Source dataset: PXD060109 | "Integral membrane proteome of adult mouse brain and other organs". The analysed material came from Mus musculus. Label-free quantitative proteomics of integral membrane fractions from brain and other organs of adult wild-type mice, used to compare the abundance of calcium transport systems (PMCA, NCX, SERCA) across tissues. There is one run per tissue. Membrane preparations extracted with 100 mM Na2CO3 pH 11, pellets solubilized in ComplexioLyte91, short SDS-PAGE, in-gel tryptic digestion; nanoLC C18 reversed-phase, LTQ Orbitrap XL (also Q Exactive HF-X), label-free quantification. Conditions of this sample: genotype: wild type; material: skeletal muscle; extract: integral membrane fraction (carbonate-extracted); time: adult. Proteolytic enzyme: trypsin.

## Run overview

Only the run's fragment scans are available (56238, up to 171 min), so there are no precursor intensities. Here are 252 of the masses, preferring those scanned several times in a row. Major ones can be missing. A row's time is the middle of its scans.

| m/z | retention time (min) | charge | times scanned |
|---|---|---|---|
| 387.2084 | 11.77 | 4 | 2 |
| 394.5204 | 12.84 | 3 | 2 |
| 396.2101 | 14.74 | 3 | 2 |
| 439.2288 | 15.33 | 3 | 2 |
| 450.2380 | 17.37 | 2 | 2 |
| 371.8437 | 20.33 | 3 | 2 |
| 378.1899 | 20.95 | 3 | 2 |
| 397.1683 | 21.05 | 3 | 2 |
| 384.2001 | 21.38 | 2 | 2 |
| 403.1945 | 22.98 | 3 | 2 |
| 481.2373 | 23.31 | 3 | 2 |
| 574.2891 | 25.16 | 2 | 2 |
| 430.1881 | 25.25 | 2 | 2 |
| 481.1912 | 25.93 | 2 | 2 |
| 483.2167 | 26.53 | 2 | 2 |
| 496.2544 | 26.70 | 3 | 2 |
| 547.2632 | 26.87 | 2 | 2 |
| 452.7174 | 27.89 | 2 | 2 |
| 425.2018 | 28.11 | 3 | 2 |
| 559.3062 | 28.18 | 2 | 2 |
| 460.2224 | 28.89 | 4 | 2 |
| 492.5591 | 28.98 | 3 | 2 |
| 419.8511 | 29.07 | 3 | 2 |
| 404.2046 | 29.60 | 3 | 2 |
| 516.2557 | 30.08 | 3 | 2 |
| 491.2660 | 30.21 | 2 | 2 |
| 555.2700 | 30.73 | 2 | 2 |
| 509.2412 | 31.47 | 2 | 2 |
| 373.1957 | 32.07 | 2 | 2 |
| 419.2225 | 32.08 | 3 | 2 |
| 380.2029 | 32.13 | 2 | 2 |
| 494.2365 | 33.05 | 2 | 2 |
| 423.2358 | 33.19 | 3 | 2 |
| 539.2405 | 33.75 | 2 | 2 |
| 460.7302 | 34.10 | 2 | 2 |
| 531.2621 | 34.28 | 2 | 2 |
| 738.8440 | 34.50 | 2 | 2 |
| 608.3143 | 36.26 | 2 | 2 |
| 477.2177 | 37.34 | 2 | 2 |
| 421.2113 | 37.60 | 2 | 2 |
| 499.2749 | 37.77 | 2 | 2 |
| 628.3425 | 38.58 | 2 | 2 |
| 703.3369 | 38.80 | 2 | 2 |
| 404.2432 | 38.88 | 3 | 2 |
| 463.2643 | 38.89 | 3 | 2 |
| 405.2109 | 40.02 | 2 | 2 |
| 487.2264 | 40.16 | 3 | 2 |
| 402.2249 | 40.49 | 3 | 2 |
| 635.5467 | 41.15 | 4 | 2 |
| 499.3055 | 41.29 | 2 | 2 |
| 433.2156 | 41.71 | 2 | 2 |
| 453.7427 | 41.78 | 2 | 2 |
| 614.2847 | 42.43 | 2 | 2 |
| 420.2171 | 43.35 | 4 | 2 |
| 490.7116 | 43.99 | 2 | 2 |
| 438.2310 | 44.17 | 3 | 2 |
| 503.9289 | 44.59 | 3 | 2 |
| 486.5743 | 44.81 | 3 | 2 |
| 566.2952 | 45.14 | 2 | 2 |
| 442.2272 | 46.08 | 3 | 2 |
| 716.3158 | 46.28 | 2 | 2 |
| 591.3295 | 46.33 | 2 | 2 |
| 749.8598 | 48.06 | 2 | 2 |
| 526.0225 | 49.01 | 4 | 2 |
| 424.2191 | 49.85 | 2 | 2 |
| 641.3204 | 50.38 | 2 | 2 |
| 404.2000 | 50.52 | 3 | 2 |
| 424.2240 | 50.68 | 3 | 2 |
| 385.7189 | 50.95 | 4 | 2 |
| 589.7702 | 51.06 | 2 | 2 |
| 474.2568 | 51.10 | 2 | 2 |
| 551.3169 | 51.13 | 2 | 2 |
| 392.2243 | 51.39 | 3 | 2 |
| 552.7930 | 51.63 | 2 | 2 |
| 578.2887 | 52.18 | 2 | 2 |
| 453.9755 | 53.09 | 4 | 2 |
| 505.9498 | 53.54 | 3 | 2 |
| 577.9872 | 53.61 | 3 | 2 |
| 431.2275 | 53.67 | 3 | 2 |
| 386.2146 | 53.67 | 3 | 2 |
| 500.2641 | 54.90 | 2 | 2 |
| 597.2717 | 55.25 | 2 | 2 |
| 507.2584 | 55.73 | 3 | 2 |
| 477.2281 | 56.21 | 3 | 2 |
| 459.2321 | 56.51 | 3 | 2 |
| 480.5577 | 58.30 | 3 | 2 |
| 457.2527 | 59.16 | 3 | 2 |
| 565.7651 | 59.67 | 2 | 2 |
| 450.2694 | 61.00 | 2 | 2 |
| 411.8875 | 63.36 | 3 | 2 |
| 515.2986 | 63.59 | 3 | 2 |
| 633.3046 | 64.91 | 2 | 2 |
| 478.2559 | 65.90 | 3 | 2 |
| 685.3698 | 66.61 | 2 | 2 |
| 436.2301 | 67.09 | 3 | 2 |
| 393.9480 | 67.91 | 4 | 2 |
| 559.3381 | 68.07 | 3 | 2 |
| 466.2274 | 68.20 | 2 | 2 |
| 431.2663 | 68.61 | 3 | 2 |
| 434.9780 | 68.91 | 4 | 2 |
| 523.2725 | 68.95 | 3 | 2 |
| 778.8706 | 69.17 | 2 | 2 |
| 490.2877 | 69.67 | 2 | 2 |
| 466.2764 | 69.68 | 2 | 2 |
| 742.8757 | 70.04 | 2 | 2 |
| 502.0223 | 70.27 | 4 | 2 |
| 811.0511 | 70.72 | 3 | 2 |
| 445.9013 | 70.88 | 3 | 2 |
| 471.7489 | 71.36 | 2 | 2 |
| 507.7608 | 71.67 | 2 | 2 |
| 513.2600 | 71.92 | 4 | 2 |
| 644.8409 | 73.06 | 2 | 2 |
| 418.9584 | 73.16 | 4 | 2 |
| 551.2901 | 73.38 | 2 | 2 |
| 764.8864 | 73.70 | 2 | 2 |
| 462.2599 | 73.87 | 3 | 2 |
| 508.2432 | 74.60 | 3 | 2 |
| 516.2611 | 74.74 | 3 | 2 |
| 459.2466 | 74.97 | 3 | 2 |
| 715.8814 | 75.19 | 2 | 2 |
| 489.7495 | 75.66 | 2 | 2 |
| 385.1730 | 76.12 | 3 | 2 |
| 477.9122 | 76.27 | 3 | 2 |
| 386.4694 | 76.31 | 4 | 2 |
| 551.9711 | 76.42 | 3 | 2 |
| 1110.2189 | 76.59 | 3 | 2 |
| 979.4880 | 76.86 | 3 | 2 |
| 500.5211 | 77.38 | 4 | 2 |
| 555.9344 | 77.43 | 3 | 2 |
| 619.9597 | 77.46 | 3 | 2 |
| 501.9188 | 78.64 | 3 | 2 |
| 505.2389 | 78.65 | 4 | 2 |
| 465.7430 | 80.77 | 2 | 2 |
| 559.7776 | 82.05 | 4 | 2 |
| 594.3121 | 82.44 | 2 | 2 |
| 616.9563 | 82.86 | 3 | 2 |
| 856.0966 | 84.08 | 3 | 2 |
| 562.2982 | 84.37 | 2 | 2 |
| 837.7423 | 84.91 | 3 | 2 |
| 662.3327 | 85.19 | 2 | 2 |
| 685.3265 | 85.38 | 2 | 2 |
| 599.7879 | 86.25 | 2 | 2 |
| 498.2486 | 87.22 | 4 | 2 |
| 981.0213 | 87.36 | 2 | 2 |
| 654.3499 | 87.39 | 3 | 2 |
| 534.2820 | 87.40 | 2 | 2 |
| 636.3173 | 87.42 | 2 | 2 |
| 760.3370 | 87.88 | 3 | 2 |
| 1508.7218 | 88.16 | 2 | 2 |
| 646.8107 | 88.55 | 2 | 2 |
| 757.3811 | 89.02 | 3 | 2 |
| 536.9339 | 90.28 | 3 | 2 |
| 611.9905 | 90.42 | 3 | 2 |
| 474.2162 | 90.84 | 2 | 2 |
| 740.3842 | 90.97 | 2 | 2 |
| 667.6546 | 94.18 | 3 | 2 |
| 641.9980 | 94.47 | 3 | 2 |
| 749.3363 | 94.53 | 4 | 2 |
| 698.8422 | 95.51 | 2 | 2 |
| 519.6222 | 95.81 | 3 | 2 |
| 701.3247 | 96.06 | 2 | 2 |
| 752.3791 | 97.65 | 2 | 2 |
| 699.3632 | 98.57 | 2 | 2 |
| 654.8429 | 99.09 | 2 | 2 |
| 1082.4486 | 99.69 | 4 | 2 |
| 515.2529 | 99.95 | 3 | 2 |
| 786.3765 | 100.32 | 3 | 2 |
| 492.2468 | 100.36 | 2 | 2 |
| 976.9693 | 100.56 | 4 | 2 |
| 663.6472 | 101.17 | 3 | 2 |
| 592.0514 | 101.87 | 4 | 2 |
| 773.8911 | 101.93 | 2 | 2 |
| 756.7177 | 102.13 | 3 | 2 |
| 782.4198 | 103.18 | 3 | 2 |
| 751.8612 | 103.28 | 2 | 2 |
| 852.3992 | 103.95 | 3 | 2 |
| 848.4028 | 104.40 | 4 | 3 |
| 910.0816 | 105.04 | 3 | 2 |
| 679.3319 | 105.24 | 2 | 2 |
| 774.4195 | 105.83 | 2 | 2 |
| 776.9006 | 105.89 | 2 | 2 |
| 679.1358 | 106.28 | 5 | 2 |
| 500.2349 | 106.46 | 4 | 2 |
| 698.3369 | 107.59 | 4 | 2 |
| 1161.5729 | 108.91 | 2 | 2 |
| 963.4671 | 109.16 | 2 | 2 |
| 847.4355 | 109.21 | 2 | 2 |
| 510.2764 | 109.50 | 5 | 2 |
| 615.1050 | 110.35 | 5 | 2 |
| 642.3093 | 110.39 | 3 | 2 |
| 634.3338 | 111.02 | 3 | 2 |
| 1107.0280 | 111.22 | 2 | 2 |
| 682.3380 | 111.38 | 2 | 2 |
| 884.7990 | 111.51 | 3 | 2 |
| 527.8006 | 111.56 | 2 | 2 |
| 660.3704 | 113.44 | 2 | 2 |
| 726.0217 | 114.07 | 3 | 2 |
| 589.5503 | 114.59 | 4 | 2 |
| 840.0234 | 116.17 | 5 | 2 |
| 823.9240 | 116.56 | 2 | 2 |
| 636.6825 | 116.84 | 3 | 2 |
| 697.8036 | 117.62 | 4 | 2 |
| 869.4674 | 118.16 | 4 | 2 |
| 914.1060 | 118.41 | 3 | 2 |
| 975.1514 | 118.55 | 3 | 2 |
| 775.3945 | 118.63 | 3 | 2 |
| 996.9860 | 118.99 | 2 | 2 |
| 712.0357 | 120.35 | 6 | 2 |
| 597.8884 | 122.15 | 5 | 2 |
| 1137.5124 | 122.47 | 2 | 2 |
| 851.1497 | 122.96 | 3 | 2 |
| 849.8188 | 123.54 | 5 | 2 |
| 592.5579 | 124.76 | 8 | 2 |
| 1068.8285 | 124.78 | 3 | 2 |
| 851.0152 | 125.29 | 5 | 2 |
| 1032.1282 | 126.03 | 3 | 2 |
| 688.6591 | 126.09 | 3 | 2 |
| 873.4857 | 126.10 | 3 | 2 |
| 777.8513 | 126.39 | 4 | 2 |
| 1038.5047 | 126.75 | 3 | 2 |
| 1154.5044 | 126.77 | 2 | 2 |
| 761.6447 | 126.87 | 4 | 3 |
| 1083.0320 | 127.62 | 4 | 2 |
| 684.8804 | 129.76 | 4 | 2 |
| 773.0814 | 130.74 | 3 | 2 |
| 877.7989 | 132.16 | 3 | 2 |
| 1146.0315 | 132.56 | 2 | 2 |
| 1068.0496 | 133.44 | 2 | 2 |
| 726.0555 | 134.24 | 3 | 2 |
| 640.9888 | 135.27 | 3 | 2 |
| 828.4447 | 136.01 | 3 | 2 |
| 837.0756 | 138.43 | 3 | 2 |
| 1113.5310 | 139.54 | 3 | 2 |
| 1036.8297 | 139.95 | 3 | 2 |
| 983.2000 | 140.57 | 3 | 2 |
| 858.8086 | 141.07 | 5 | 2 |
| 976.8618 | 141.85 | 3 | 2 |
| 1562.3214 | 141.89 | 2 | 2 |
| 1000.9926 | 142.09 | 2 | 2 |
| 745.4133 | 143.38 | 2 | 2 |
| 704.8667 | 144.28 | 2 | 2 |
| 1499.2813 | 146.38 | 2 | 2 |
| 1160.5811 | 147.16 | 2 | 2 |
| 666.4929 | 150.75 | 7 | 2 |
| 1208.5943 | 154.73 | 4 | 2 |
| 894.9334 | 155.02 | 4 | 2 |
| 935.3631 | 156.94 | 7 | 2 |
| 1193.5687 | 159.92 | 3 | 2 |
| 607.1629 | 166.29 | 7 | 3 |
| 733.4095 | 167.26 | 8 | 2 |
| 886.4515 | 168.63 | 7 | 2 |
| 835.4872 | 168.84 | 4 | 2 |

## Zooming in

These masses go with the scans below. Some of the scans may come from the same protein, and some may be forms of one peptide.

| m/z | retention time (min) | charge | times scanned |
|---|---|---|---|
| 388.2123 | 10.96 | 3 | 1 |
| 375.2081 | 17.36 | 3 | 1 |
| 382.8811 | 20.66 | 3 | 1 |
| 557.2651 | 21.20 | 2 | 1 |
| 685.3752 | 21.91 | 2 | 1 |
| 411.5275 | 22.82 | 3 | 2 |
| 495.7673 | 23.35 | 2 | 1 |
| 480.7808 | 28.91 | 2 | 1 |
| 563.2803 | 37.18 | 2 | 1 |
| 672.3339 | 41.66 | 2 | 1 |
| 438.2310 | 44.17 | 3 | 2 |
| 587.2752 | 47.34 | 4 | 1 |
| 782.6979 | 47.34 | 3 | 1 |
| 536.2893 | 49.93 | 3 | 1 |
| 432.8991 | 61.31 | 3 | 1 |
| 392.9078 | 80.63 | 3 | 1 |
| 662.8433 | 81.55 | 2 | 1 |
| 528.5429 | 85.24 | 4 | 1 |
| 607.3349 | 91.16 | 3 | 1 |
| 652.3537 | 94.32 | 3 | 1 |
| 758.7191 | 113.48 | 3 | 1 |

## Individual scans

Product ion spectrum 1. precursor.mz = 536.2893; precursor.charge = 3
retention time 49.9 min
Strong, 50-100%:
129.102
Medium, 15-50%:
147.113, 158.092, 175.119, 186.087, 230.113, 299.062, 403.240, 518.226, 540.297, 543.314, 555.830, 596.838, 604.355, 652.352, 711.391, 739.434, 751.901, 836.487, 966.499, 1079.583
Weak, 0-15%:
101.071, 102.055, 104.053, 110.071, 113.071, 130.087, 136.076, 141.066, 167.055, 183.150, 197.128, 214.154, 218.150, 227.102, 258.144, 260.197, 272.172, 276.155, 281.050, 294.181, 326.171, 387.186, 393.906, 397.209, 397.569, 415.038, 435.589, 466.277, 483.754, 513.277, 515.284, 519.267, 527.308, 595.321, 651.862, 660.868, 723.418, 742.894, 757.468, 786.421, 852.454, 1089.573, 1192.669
Peptide: NATQILNEKEYKR
Match probability: 0.99
Fragment ions:
ion	m/z
immonium Q	101.071
immonium E	102.055
immonium Y	136.076
a2+	158.092
y1+	175.119
b2+	186.087
int(EKE)	387.186
y3+	466.277
y7++	483.754
y8++	540.297
y4+	595.321
y9++	596.838
y10-H2O++	651.862
y10-NH3++	652.352
y10++	660.868
y11++	711.391
y5+	723.418
y6+	852.454
y7+	966.499
y8+	1079.583
y9+	1192.669

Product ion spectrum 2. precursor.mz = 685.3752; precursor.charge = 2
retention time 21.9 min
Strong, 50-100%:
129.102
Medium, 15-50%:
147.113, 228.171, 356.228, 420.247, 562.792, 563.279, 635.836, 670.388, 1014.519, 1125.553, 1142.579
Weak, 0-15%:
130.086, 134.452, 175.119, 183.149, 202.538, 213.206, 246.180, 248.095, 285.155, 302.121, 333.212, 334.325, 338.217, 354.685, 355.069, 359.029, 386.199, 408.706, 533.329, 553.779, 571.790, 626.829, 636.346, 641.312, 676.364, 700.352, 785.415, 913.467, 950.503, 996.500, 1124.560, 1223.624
Peptide: VKQTQDHISSVK
Match probability: 0.99
Fragment ions:
ion	m/z
y1-H2O+	129.102
y1-NH3+	130.086
y1+	147.113
b2+	228.171
y2+	246.180
y3+	333.212
b3-H2O+	338.217
b3+	356.228
y4+	420.247
y5+	533.329
b10-H2O++	553.779
b10++	562.792
y10-NH3++	563.279
y10++	571.790
y11-H2O++	626.829
y11++	635.836
y6+	670.388
p-H2O++	676.364
b6+	700.352
y7+	785.415
y8+	913.467
b8+	950.503
y9-H2O+	996.500
y9+	1014.519
b10+	1124.560
y10-NH3+	1125.553
y10+	1142.579
b11+	1223.624

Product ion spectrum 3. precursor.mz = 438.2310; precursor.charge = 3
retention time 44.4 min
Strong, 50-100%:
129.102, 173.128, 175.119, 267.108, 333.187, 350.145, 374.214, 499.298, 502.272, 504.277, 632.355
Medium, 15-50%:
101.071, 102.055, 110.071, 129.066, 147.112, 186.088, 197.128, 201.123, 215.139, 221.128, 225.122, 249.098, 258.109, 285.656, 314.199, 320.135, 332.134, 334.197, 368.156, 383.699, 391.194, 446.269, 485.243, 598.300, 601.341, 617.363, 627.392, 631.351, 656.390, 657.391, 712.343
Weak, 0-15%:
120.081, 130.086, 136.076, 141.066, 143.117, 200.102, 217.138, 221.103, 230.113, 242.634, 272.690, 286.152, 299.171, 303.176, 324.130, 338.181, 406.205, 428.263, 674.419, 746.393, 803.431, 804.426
Peptide: SLHM[Oxidation]INVQAQR
Match probability: 0.99
Fragment ions:
ion	m/z
immonium Q	101.071
immonium H	110.071
a2+	173.128
y1+	175.119
b2+	201.123
y2-NH3+	286.152
int(VQA)	299.171
y2+	303.176
b3+	338.181
y3+	374.214
b7++	406.205
y4-NH3+	485.243
y4+	502.272
b5+	598.300
y5+	601.341
b6+	712.343

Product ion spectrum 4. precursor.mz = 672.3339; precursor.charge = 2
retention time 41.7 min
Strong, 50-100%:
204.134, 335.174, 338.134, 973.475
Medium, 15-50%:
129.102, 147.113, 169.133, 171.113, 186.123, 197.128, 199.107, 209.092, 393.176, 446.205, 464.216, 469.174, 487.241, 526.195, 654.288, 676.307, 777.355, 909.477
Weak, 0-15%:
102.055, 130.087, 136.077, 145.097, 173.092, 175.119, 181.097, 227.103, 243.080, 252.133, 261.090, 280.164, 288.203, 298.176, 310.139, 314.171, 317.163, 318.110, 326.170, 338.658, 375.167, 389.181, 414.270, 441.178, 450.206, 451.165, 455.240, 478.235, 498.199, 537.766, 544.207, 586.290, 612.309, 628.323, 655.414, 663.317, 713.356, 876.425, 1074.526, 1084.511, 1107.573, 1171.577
Peptide: ATPTPVTPEM[Oxidation]QR
Match probability: 0.99
Fragment ions:
ion	m/z
immonium E	102.055
a2+	145.097
b2+	173.092
y1+	175.119
b3-H2O+	252.133
int(TPV-H2O)	280.164
int(TPV)	298.176
y6++	389.181
y8-CH4SO++	455.240
y8-H2O++	478.235
y8++	487.241
y9++	537.766
y10++	586.290
y5-CH4SO+	612.309
y5+	676.307
y6-CH4SO+	713.356
y6+	777.355
y7+	876.425
y8-CH4SO+	909.477
y8+	973.475
y9+	1074.526
y10-CH4SO+	1107.573
y10+	1171.577

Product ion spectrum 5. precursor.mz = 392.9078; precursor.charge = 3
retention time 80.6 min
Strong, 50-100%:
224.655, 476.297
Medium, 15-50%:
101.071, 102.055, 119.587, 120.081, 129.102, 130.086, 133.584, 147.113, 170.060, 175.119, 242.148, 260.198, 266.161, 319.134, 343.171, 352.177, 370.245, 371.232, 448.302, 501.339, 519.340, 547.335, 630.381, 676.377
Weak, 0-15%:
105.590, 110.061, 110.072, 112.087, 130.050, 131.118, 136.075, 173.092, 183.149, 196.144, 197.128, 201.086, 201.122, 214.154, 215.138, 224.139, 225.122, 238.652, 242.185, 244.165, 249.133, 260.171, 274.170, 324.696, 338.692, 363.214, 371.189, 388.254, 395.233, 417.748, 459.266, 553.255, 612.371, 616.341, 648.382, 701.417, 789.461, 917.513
Peptide: PQHLTVLQLK
Match probability: 0.99
Fragment ions:
ion	m/z
immonium Q	101.071
immonium H	110.072
y1-H2O+	129.102
y1-NH3+	130.086
y1+	147.113
y2-H2O+	242.185
y2+	260.198
b6++	338.692
y3-H2O+	370.245
y3-NH3+	371.232
y3+	388.254
b7++	395.233
b8++	459.266
y8++	476.297
y4+	501.339
a6+	648.382
b6+	676.377
b7+	789.461
b8+	917.513

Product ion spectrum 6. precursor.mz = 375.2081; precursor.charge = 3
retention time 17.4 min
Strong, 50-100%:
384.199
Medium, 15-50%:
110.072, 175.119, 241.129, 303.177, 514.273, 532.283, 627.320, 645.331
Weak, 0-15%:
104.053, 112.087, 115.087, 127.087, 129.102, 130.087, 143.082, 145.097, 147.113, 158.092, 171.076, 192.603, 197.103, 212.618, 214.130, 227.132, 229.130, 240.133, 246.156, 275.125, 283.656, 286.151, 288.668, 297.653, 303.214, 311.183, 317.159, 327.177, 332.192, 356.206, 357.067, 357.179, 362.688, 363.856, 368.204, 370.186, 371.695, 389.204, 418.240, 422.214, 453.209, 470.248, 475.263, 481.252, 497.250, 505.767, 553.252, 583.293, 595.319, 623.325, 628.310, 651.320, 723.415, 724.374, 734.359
Peptide: IASEKEYRK
Match probability: 0.90
Fragment ions:
ion	m/z
immonium R-NH3	112.087
y1-H2O+	129.102
y1-NH3+	130.087
y1+	147.113
y2+	303.214
y7++	470.248
y8-NH3++	497.250
y8++	505.767
y4+	595.319
y5+	723.415

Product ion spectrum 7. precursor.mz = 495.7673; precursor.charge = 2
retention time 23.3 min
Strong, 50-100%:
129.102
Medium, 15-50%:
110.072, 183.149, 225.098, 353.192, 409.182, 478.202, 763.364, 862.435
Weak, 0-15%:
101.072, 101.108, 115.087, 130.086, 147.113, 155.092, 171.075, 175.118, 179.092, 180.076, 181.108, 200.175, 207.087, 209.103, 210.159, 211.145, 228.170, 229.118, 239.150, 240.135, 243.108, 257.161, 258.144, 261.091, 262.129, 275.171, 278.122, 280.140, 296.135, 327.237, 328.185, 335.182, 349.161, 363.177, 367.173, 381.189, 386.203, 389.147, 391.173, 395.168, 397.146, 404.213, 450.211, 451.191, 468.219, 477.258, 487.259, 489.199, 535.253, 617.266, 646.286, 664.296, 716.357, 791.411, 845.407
Peptide: KVVEMEQK
Match probability: 0.99
Fragment ions:
ion	m/z
immonium Q	101.072
a1+	101.108
y1-H2O+	129.102
y1-NH3+	130.086
y1+	147.113
a2+	200.175
b2-H2O+	210.159
b2-NH3+	211.145
b2+	228.170
y2-H2O+	257.161
y2-NH3+	258.144
y2+	275.171
b3+	327.237
int(VVE)	328.185
y3-H2O+	386.203
int(MEQ)	389.147
y3+	404.213
p-NH3++	487.259
int(VEME)	489.199
y4+	535.253
y5-H2O+	646.286
y5+	664.296
b6+	716.357
y6+	763.364
y7-NH3+	845.407
y7+	862.435

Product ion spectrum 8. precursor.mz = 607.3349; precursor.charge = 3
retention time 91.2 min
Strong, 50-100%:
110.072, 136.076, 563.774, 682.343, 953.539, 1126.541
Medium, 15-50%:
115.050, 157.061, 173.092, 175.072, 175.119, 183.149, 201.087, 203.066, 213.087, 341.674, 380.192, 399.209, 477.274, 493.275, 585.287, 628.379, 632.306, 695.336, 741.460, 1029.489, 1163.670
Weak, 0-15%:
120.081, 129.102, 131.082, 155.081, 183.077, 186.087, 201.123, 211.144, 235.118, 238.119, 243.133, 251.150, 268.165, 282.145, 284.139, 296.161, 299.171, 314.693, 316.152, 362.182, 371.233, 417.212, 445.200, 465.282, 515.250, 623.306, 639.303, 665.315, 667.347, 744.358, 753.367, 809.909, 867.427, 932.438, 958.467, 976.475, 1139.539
Peptide: EAIGQGTPIPDLPEVKR
Match probability: 0.90
Fragment ions:
ion	m/z
a2+	173.092
y1+	175.119
b2-H2O+	183.077
b2+	201.087
b3-H2O+	296.161
int(IGQ)	299.171
y5++	314.693
y6++	371.233
y8++	477.274
y5+	628.379
b7-H2O+	639.303
y6+	741.460
y8+	953.539
y10+	1163.670

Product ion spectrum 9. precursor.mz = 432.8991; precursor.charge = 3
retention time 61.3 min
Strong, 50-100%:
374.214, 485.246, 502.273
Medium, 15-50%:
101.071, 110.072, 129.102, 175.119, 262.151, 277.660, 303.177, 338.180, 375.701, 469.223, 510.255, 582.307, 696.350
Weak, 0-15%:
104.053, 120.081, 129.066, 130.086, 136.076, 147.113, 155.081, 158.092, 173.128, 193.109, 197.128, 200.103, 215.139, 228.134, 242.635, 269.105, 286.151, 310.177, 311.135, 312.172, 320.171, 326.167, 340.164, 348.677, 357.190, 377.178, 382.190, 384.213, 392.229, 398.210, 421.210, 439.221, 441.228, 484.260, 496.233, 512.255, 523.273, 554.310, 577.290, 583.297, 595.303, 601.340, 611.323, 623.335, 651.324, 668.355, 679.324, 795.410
Relative to scan 3, this peptide measures about 16.00 Da lighter. Recurring here: scan 3's b3+, y1+, y2+, y3+, y4+ and y5+. Moved by the same mass, divided by the ion's charge: scan 3's b5+ to 582.307, b6+ to 696.350, b7++ to 398.210.
Peptide: SLHMINVQAQR
Match probability: 0.99
Fragment ions:
ion	m/z
immonium Q	101.071
immonium M	104.053
immonium H	110.072
y1-NH3+	158.092
a2+	173.128
y1+	175.119
int(QA)	200.103
int(IN)	228.134
int(HM)	269.105
y2-NH3+	286.151
y2+	303.177
b3-H2O+	320.171
b3+	338.180
b6-NH3++	340.164
b6++	348.677
y3-NH3+	357.190
y3+	374.214
int(LHM)	382.190
b7++	398.210
a4+	441.228
b4+	469.223
y4-H2O+	484.260
y4-NH3+	485.246
int(HMIN)	496.233
y4+	502.273
a5+	554.310
b5+	582.307
y5+	601.340
a6+	668.355
b6-NH3+	679.324
b6+	696.350
b7+	795.410

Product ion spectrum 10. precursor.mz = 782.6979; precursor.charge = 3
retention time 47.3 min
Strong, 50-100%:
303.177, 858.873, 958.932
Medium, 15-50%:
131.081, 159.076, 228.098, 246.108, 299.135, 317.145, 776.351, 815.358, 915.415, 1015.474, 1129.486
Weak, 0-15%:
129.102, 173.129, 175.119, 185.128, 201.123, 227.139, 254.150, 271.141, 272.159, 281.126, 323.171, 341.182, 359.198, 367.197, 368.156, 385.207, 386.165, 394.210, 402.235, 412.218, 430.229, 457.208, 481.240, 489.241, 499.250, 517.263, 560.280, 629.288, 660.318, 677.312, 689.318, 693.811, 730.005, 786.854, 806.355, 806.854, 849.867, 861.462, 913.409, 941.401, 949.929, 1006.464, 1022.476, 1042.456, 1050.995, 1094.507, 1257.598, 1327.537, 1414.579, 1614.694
Peptide: SASALSISGGEEKSEHSEAADQR
Match probability: 0.99
Fragment ions:
ion	m/z
a2+	131.081
b2+	159.076
int(LS-CO)	173.129
y1+	175.119
int(AL)	185.128
int(LS)	201.123
b3-H2O+	228.098
b3+	246.108
int(SAL-H2O)	254.150
int(SAL)	272.159
b4-H2O+	299.135
y2+	303.177
b4+	317.145
int(AADQ)	386.165
a5+	402.235
b5-H2O+	412.218
b5+	430.229
y8++	457.208
y4+	489.241
b6-H2O+	499.250
b6+	517.263
y5+	560.280
y11++	629.288
y6+	689.318
y12++	693.811
y21+++	730.005
y7+	776.351
y14++	786.854
y15-H2O++	806.355
y15-H2O++ iso1	806.854
y15++	815.358
y16-H2O++	849.867
y16++	858.873
y8+	913.409
y17++	915.415
y18-H2O++	949.929
y18++	958.932
y19-H2O++	1006.464
y19++	1015.474
y9+	1042.456
y20++	1050.995
y21++	1094.507
y10+	1129.486

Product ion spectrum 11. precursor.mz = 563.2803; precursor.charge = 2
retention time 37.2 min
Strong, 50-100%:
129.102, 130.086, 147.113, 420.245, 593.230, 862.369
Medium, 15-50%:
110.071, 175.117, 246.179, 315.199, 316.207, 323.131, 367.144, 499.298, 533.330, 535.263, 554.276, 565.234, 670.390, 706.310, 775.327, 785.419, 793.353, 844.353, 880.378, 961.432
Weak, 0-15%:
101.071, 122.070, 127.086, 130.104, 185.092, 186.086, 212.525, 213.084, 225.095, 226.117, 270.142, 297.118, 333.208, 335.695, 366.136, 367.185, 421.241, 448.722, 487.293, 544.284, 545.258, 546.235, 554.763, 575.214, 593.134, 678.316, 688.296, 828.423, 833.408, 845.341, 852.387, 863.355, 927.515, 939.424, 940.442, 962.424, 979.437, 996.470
Compared with scan 2, this peptide measures about 244.19 Da lighter. Shared peaks include scan 2's y1+, y2+, y3+, y4+, y5+, y6+ and y7+. Moved by the same mass: scan 2's b8+ to 706.310 (b6+ here), b10+ to 880.378 (b8+ here), b11+ to 979.437 (b9+ here).
Peptide: [Gln->pyro-Glu]-QTQDHISSVK
Match probability: 0.99
Fragment ions:
ion	m/z
immonium Q	101.071
immonium H	110.071
y1-H2O+	129.102
y1-NH3+	130.086
y1+	147.113
a2+	185.092
b2+	213.084
y2+	246.179
b5++	297.118
y3-H2O+	315.199
b3-H2O+	323.131
y3+	333.208
y6++	335.695
y4+	420.245
y8-NH3++	448.722
y5+	533.330
p-H2O++	554.276
p-NH3++	554.763
a5+	565.234
b5-H2O+	575.214
b5+	593.230
y6+	670.390
a6+	678.316
b6-H2O+	688.296
b6+	706.310
b7-H2O+	775.327
y7+	785.419
b7+	793.353
a8+	852.387
b8-H2O+	862.369
b8-NH3+	863.355
b8+	880.378
b9-H2O+	961.432
b9-NH3+	962.424
b9+	979.437

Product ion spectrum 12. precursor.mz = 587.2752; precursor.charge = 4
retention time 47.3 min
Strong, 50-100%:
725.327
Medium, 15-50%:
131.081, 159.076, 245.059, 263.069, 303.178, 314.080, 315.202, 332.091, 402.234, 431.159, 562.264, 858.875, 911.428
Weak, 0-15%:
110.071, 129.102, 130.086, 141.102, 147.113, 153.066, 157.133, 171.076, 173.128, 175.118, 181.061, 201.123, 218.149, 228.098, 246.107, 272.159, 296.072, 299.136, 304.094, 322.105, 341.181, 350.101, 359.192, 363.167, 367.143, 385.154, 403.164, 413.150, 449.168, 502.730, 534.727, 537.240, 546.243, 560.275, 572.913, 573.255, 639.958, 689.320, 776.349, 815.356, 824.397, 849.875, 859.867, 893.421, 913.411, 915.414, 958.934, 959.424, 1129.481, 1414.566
Same neutral mass as scan 10, at another charge and at about the same time. The peaks in common include that scan's y6+, y7+, y8+, y10+, y15++, y16++, y17++ and y18++.
Peptide: SASALSISGGEEKSEHSEAADQR
Match probability: 0.99
Fragment ions:
ion	m/z
immonium H	110.071
a2+	131.081
b2+	159.076
y1+	175.118
b3-H2O+	228.098
b3+	246.107
int(SAL)	272.159
b4-H2O+	299.136
y2+	303.178
int(SALS)	359.192
y5+	560.275
y16+++	572.913
y6+	689.320
y7+	776.349
y15++	815.356
y16-H2O++	849.875
y16++	858.875
y8+	913.411
y17++	915.414
y18++	958.934
y10+	1129.481

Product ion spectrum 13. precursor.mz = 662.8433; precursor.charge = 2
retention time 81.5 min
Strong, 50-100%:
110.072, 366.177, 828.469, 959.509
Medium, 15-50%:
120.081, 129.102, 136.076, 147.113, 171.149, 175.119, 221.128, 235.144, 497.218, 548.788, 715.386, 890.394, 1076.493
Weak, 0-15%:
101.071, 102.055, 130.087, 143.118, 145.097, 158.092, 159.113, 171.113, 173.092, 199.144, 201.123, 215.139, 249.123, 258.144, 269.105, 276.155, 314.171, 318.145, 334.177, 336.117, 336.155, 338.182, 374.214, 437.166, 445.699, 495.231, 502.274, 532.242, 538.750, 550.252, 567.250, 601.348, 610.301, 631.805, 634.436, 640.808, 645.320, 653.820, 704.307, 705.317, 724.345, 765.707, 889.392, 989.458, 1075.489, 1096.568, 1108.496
Relative to scan 9, this peptide measures about 28.00 Da heavier. Recurring here: that scan's y1+, y3+, y4+ and y5+. Shifted by that mass: scan 9's b3+ to 366.177, b4+ to 497.218, b5+ to 610.301, b6+ to 724.345.
Peptide: [Formyl]-SLHMINVQAQR
Match probability: 0.70
Other candidates: S[Formyl]LHMINVQAQR (confidence 0.20)
Same sequence; the site is what is uncertain.
Fragment ions (best match):
ion	m/z
immonium Q	101.071
immonium H	110.072
y1-NH3+	158.092
y1+	175.119
a2+	201.123
int(HM)	269.105
a3+	338.182
b3+	366.177
y3+	374.214
b4+	497.218
y4+	502.274
y9++	548.788
y5+	601.348
b5+	610.301
y6+	715.386
b6+	724.345
y7+	828.469
y8+	959.509
y9+	1096.568

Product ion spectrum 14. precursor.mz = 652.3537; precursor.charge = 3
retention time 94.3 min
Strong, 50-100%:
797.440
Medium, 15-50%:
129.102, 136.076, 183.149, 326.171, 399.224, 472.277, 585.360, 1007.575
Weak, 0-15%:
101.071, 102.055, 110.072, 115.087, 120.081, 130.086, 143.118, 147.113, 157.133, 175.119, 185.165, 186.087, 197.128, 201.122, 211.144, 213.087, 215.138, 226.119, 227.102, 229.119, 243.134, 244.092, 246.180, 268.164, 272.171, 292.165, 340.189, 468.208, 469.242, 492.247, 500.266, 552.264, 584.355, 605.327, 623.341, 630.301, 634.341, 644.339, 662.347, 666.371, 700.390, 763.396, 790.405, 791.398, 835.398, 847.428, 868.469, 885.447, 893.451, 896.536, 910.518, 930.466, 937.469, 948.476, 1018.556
Peptide: YKEAIGQGTPIPDLPEVK
Match probability: 0.99
Fragment ions:
ion	m/z
immonium Q	101.071
immonium E	102.055
y1-H2O+	129.102
y1-NH3+	130.086
immonium Y	136.076
y1+	147.113
int(PI-CO)	183.149
int(GQ)	186.087
int(DL-CO)	201.122
int(PI)	211.144
int(PD)	213.087
int(PE)	227.102
int(DL)	229.119
y2+	246.180
b2+	292.165
int(IPD)	326.171
y7++	399.224
y4+	472.277
b4+	492.247
int(PDLPE)	552.264
y5+	585.360
b5+	605.327
b6-H2O+	644.339
b6+	662.347
y6+	700.390
b7+	790.405
y7+	797.440
b8+	847.428
y8+	910.518
b9-H2O+	930.466
b9+	948.476
y9+	1007.575

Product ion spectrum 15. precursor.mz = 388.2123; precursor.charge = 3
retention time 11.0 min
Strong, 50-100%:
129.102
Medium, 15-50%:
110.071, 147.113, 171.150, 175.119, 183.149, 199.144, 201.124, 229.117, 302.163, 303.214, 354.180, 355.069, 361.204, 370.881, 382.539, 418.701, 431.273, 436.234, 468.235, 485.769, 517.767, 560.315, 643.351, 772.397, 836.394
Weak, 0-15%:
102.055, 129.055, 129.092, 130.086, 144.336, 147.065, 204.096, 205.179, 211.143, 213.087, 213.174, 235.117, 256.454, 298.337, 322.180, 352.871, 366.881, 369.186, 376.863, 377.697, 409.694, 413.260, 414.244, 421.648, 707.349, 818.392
Peptide: KVVEM[Oxidation]EQKR
Match probability: 0.99
Fragment ions:
ion	m/z
immonium E	102.055
y1+	175.119
b2-NH3+	211.143
b5++	302.163
y2+	303.214
y5-CH4SO++	322.180
y5++	354.180
p-CH4SO+++	366.881
p-NH3+++	382.539
y6-H2O++	409.694
y3-H2O+	413.260
y3-NH3+	414.244
y6++	418.701
y3+	431.273
y7-CH4SO++	436.234
y7++	468.235
y8-CH4SO++	485.769
y8++	517.767
y4+	560.315
y5-CH4SO+	643.351
y5+	707.349
y6-CH4SO+	772.397
y6+	836.394

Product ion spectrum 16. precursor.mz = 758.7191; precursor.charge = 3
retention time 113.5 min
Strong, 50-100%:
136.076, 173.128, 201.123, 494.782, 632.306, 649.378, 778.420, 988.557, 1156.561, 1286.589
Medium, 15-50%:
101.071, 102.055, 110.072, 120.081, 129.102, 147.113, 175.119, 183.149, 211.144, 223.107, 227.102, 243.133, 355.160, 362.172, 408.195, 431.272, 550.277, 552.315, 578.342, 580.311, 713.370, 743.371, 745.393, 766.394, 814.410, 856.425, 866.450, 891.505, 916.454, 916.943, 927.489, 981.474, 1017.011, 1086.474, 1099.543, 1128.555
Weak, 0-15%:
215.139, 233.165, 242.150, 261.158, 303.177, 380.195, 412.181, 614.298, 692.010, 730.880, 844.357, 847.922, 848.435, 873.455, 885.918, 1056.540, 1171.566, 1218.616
Peptide: TVLEHYALEDDPLEAFKQR
Match probability: 0.99
Fragment ions:
ion	m/z
immonium Q	101.071
immonium E	102.055
immonium H	110.072
immonium F	120.081
immonium Y	136.076
a2+	173.128
y1+	175.119
int(PL-CO)	183.149
b2+	201.123
int(PL)	211.144
int(LE-CO)	215.139
int(LE)	243.133
y2+	303.177
int(LEH)	380.195
y3+	431.272
y8++	494.782
a5+	552.315
y4+	578.342
b5+	580.311
y5+	649.378
y17+++	692.010
y12++	730.880
b6+	743.371
y13++	766.394
y6+	778.420
b7+	814.410
y14++	847.922
y7+	891.505
y15++	916.454
b8+	927.489
y8+	988.557
b9+	1056.540
b10+	1171.566
y10+	1218.616
b11+	1286.589

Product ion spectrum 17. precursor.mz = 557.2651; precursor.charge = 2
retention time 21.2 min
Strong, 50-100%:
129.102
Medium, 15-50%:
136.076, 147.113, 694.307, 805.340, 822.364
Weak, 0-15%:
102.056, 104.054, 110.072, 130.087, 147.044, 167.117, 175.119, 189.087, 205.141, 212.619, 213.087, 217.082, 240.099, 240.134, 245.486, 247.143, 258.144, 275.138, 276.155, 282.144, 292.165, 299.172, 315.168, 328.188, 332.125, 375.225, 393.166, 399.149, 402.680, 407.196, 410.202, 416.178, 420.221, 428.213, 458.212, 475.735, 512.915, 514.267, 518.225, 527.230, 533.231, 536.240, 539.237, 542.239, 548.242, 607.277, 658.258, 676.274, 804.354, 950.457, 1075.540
Peptide: YKQSAEMEK
Match probability: 0.99
Fragment ions:
ion	m/z
immonium E	102.056
immonium M	104.054
y1-H2O+	129.102
y1-NH3+	130.087
immonium Y	136.076
y1+	147.113
y2-H2O+	258.144
b2-NH3+	275.138
y2+	276.155
b2+	292.165
int(AEM)	332.125
y7-H2O++	402.680
y3+	407.196
int(QSAE)	416.178
b3+	420.221
y8++	475.735
y4-H2O+	518.225
y4+	536.240
y5+	607.277
y6+	694.307
y7-H2O+	804.354
y7-NH3+	805.340
y7+	822.364
y8+	950.457

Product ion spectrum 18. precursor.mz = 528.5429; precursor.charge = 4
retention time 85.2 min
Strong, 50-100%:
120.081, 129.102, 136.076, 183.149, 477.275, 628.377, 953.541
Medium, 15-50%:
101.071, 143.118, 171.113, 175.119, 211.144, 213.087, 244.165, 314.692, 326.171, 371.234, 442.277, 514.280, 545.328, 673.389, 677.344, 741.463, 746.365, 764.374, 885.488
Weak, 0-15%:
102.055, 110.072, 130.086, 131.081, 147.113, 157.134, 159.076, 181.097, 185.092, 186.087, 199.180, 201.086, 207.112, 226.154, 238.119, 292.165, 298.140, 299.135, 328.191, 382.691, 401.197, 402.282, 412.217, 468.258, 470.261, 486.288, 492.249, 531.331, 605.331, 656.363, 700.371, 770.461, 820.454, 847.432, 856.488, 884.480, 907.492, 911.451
Compared with scan 14, the neutral mass is about 156.10 Da heavier. Recurring here: that scan's b2+, b4+, b5+ and b8+. Moved by the same mass: scan 14's y2+ to 402.282 (y3+ here), y4+ to 628.377 (y5+ here), y5+ to 741.463 (y6+ here), y6+ to 856.488 (y7+ here), y7+ to 953.541 (y8+ here).
Peptide: YKEAIGQGTPIPDLPEVKR
Match probability: 0.99
Fragment ions:
ion	m/z
immonium Q	101.071
immonium E	102.055
immonium Y	136.076
y1+	175.119
b2+	292.165
y5++	314.692
int(IPD)	326.171
y6++	371.234
y3+	402.282
y8++	477.275
b4+	492.249
y4+	531.331
b5+	605.331
y5+	628.377
b13-NH3++	677.344
y6+	741.463
b8+	847.432
y7+	856.488
y8+	953.541

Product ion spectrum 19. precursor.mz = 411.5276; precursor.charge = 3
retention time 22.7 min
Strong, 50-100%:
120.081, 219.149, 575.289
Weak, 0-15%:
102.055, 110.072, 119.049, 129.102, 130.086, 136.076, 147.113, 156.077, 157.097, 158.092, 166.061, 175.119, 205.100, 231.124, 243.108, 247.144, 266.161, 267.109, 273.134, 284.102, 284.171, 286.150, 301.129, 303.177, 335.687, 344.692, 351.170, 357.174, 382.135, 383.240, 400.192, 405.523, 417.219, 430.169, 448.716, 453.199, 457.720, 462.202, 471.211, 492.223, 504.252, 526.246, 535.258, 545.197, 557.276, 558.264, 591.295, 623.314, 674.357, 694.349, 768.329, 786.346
Peptide: YHEDFEKHK
Match probability: 0.99
Fragment ions:
ion	m/z
immonium E	102.055
immonium H	110.072
immonium F	120.081
y1-H2O+	129.102
y1-NH3+	130.086
immonium Y	136.076
y1+	147.113
y2-H2O+	266.161
a2+	273.134
y2+	284.171
b2+	301.129
y5-H2O++	335.687
y5++	344.692
y8+++	357.174
int(HED)	382.135
p-H2O+++	405.523
b3+	430.169
y7-H2O++	457.720
y8-H2O++	526.246
y8++	535.258
b4+	545.197
Probably mixed in: FVASNQR/2 at m/z 411.22, with y1+ 175.119, b2+ 247.144, y2+ 303.177, y3+ 417.219, y4+ 504.252, y5+ 575.289, y6+ 674.357

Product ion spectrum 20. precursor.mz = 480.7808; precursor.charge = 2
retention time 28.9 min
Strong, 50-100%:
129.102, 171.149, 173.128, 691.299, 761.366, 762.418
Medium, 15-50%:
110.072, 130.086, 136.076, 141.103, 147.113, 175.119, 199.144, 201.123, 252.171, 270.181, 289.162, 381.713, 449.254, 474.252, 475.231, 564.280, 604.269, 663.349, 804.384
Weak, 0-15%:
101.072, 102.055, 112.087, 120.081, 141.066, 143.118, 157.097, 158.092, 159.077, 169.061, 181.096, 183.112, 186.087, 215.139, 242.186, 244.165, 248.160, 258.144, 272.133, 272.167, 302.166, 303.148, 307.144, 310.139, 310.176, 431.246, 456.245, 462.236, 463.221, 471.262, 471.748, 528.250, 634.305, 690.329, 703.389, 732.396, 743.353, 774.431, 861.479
Peptide: VVVVDC[Propionamide]KK
Match probability: 0.75
Fragment ions:
ion	m/z
y1-H2O+	129.102
y1-NH3+	130.086
y1+	147.113
a2+	171.149
b2+	199.144
y6++	381.713
y7++	431.246
y3+	449.254
y4+	564.280
y5+	663.349
y6+	762.418
y7+	861.479

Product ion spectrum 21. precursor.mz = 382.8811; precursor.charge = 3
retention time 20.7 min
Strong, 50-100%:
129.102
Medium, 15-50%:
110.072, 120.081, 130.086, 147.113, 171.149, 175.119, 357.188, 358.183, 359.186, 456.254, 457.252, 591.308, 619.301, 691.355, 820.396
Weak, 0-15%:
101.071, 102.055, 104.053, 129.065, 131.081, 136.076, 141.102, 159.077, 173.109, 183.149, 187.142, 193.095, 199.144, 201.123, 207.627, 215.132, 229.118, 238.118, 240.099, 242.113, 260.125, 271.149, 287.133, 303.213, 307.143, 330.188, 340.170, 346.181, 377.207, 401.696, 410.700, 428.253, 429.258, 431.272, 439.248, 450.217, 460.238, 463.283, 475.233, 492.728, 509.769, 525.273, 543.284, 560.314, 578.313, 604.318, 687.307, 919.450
Compared with scan 15, this peptide measures about 15.99 Da lighter. Recurring here: that scan's y1+, y2+, y3+ and y4+. Shifted by that mass, divided by the ion's charge: that scan's y5+ to 691.355, y5++ to 346.181, y6+ to 820.396, y6++ to 410.700, y7++ to 460.238.
Peptide: KVVEMEQKR
Match probability: 0.99
Fragment ions:
ion	m/z
immonium Q	101.071
immonium E	102.055
immonium M	104.053
y1+	175.119
y3-NH3++	207.627
y2+	303.213
y5++	346.181
p-NH3+++	377.207
y6-H2O++	401.696
y6++	410.700
y3+	431.272
y7++	460.238
y8++	509.769
y4-NH3+	543.284
y4+	560.314
y5+	691.355
y6+	820.396

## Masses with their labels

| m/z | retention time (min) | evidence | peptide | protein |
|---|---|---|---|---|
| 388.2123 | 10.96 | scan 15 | KVVEM[Oxidation]EQKR | Neb |
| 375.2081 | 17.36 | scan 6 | IASEKEYRK | Neb |
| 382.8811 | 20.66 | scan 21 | KVVEMEQKR | Neb |
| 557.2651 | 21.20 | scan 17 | YKQSAEMEK | Neb |
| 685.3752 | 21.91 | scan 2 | VKQTQDHISSVK | Neb |
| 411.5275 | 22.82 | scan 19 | YHEDFEKHK | Neb |
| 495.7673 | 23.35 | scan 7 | KVVEMEQK | Neb |
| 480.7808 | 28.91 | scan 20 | VVVVDC[Propionamide]KK (uncertain) | Timm50, if the peptide is right |
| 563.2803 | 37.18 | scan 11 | [Gln->pyro-Glu]-QTQDHISSVK | Neb |
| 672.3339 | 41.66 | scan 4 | ATPTPVTPEM[Oxidation]QR | Neb |
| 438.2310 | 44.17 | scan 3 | SLHM[Oxidation]INVQAQR | Neb |
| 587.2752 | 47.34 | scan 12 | SASALSISGGEEKSEHSEAADQR | Neb |
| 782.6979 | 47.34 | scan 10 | SASALSISGGEEKSEHSEAADQR | Neb |
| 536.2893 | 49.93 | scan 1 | NATQILNEKEYKR | Neb |
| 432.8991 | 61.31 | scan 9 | SLHMINVQAQR | Neb |
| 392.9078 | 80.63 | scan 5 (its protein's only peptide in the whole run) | PQHLTVLQLK | Kif27 (rests on one peptide) |
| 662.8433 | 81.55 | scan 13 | [Formyl]-SLHMINVQAQR (site uncertain) | Neb |
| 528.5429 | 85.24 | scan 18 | YKEAIGQGTPIPDLPEVKR | Neb |
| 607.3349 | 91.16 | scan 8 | EAIGQGTPIPDLPEVKR | Neb |
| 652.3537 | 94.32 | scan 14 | YKEAIGQGTPIPDLPEVK | Neb |
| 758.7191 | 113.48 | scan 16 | TVLEHYALEDDPLEAFKQR | Timm50 |

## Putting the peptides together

- Scans 1, 2, 3, 4, 6, 7, 8, 9, 10, 11, 12, 13, 14, 15, 17, 18, 19 and 21: 14 peptides of Nebulin (Neb, A0A571BF58). These scans cover residues 6727-6735, 6760-6772, 6808-6816, 6932-6962, 7168-7179, 7290-7298, 7331-7339, 7374-7384 and 7392-7414 of its 7523 residues.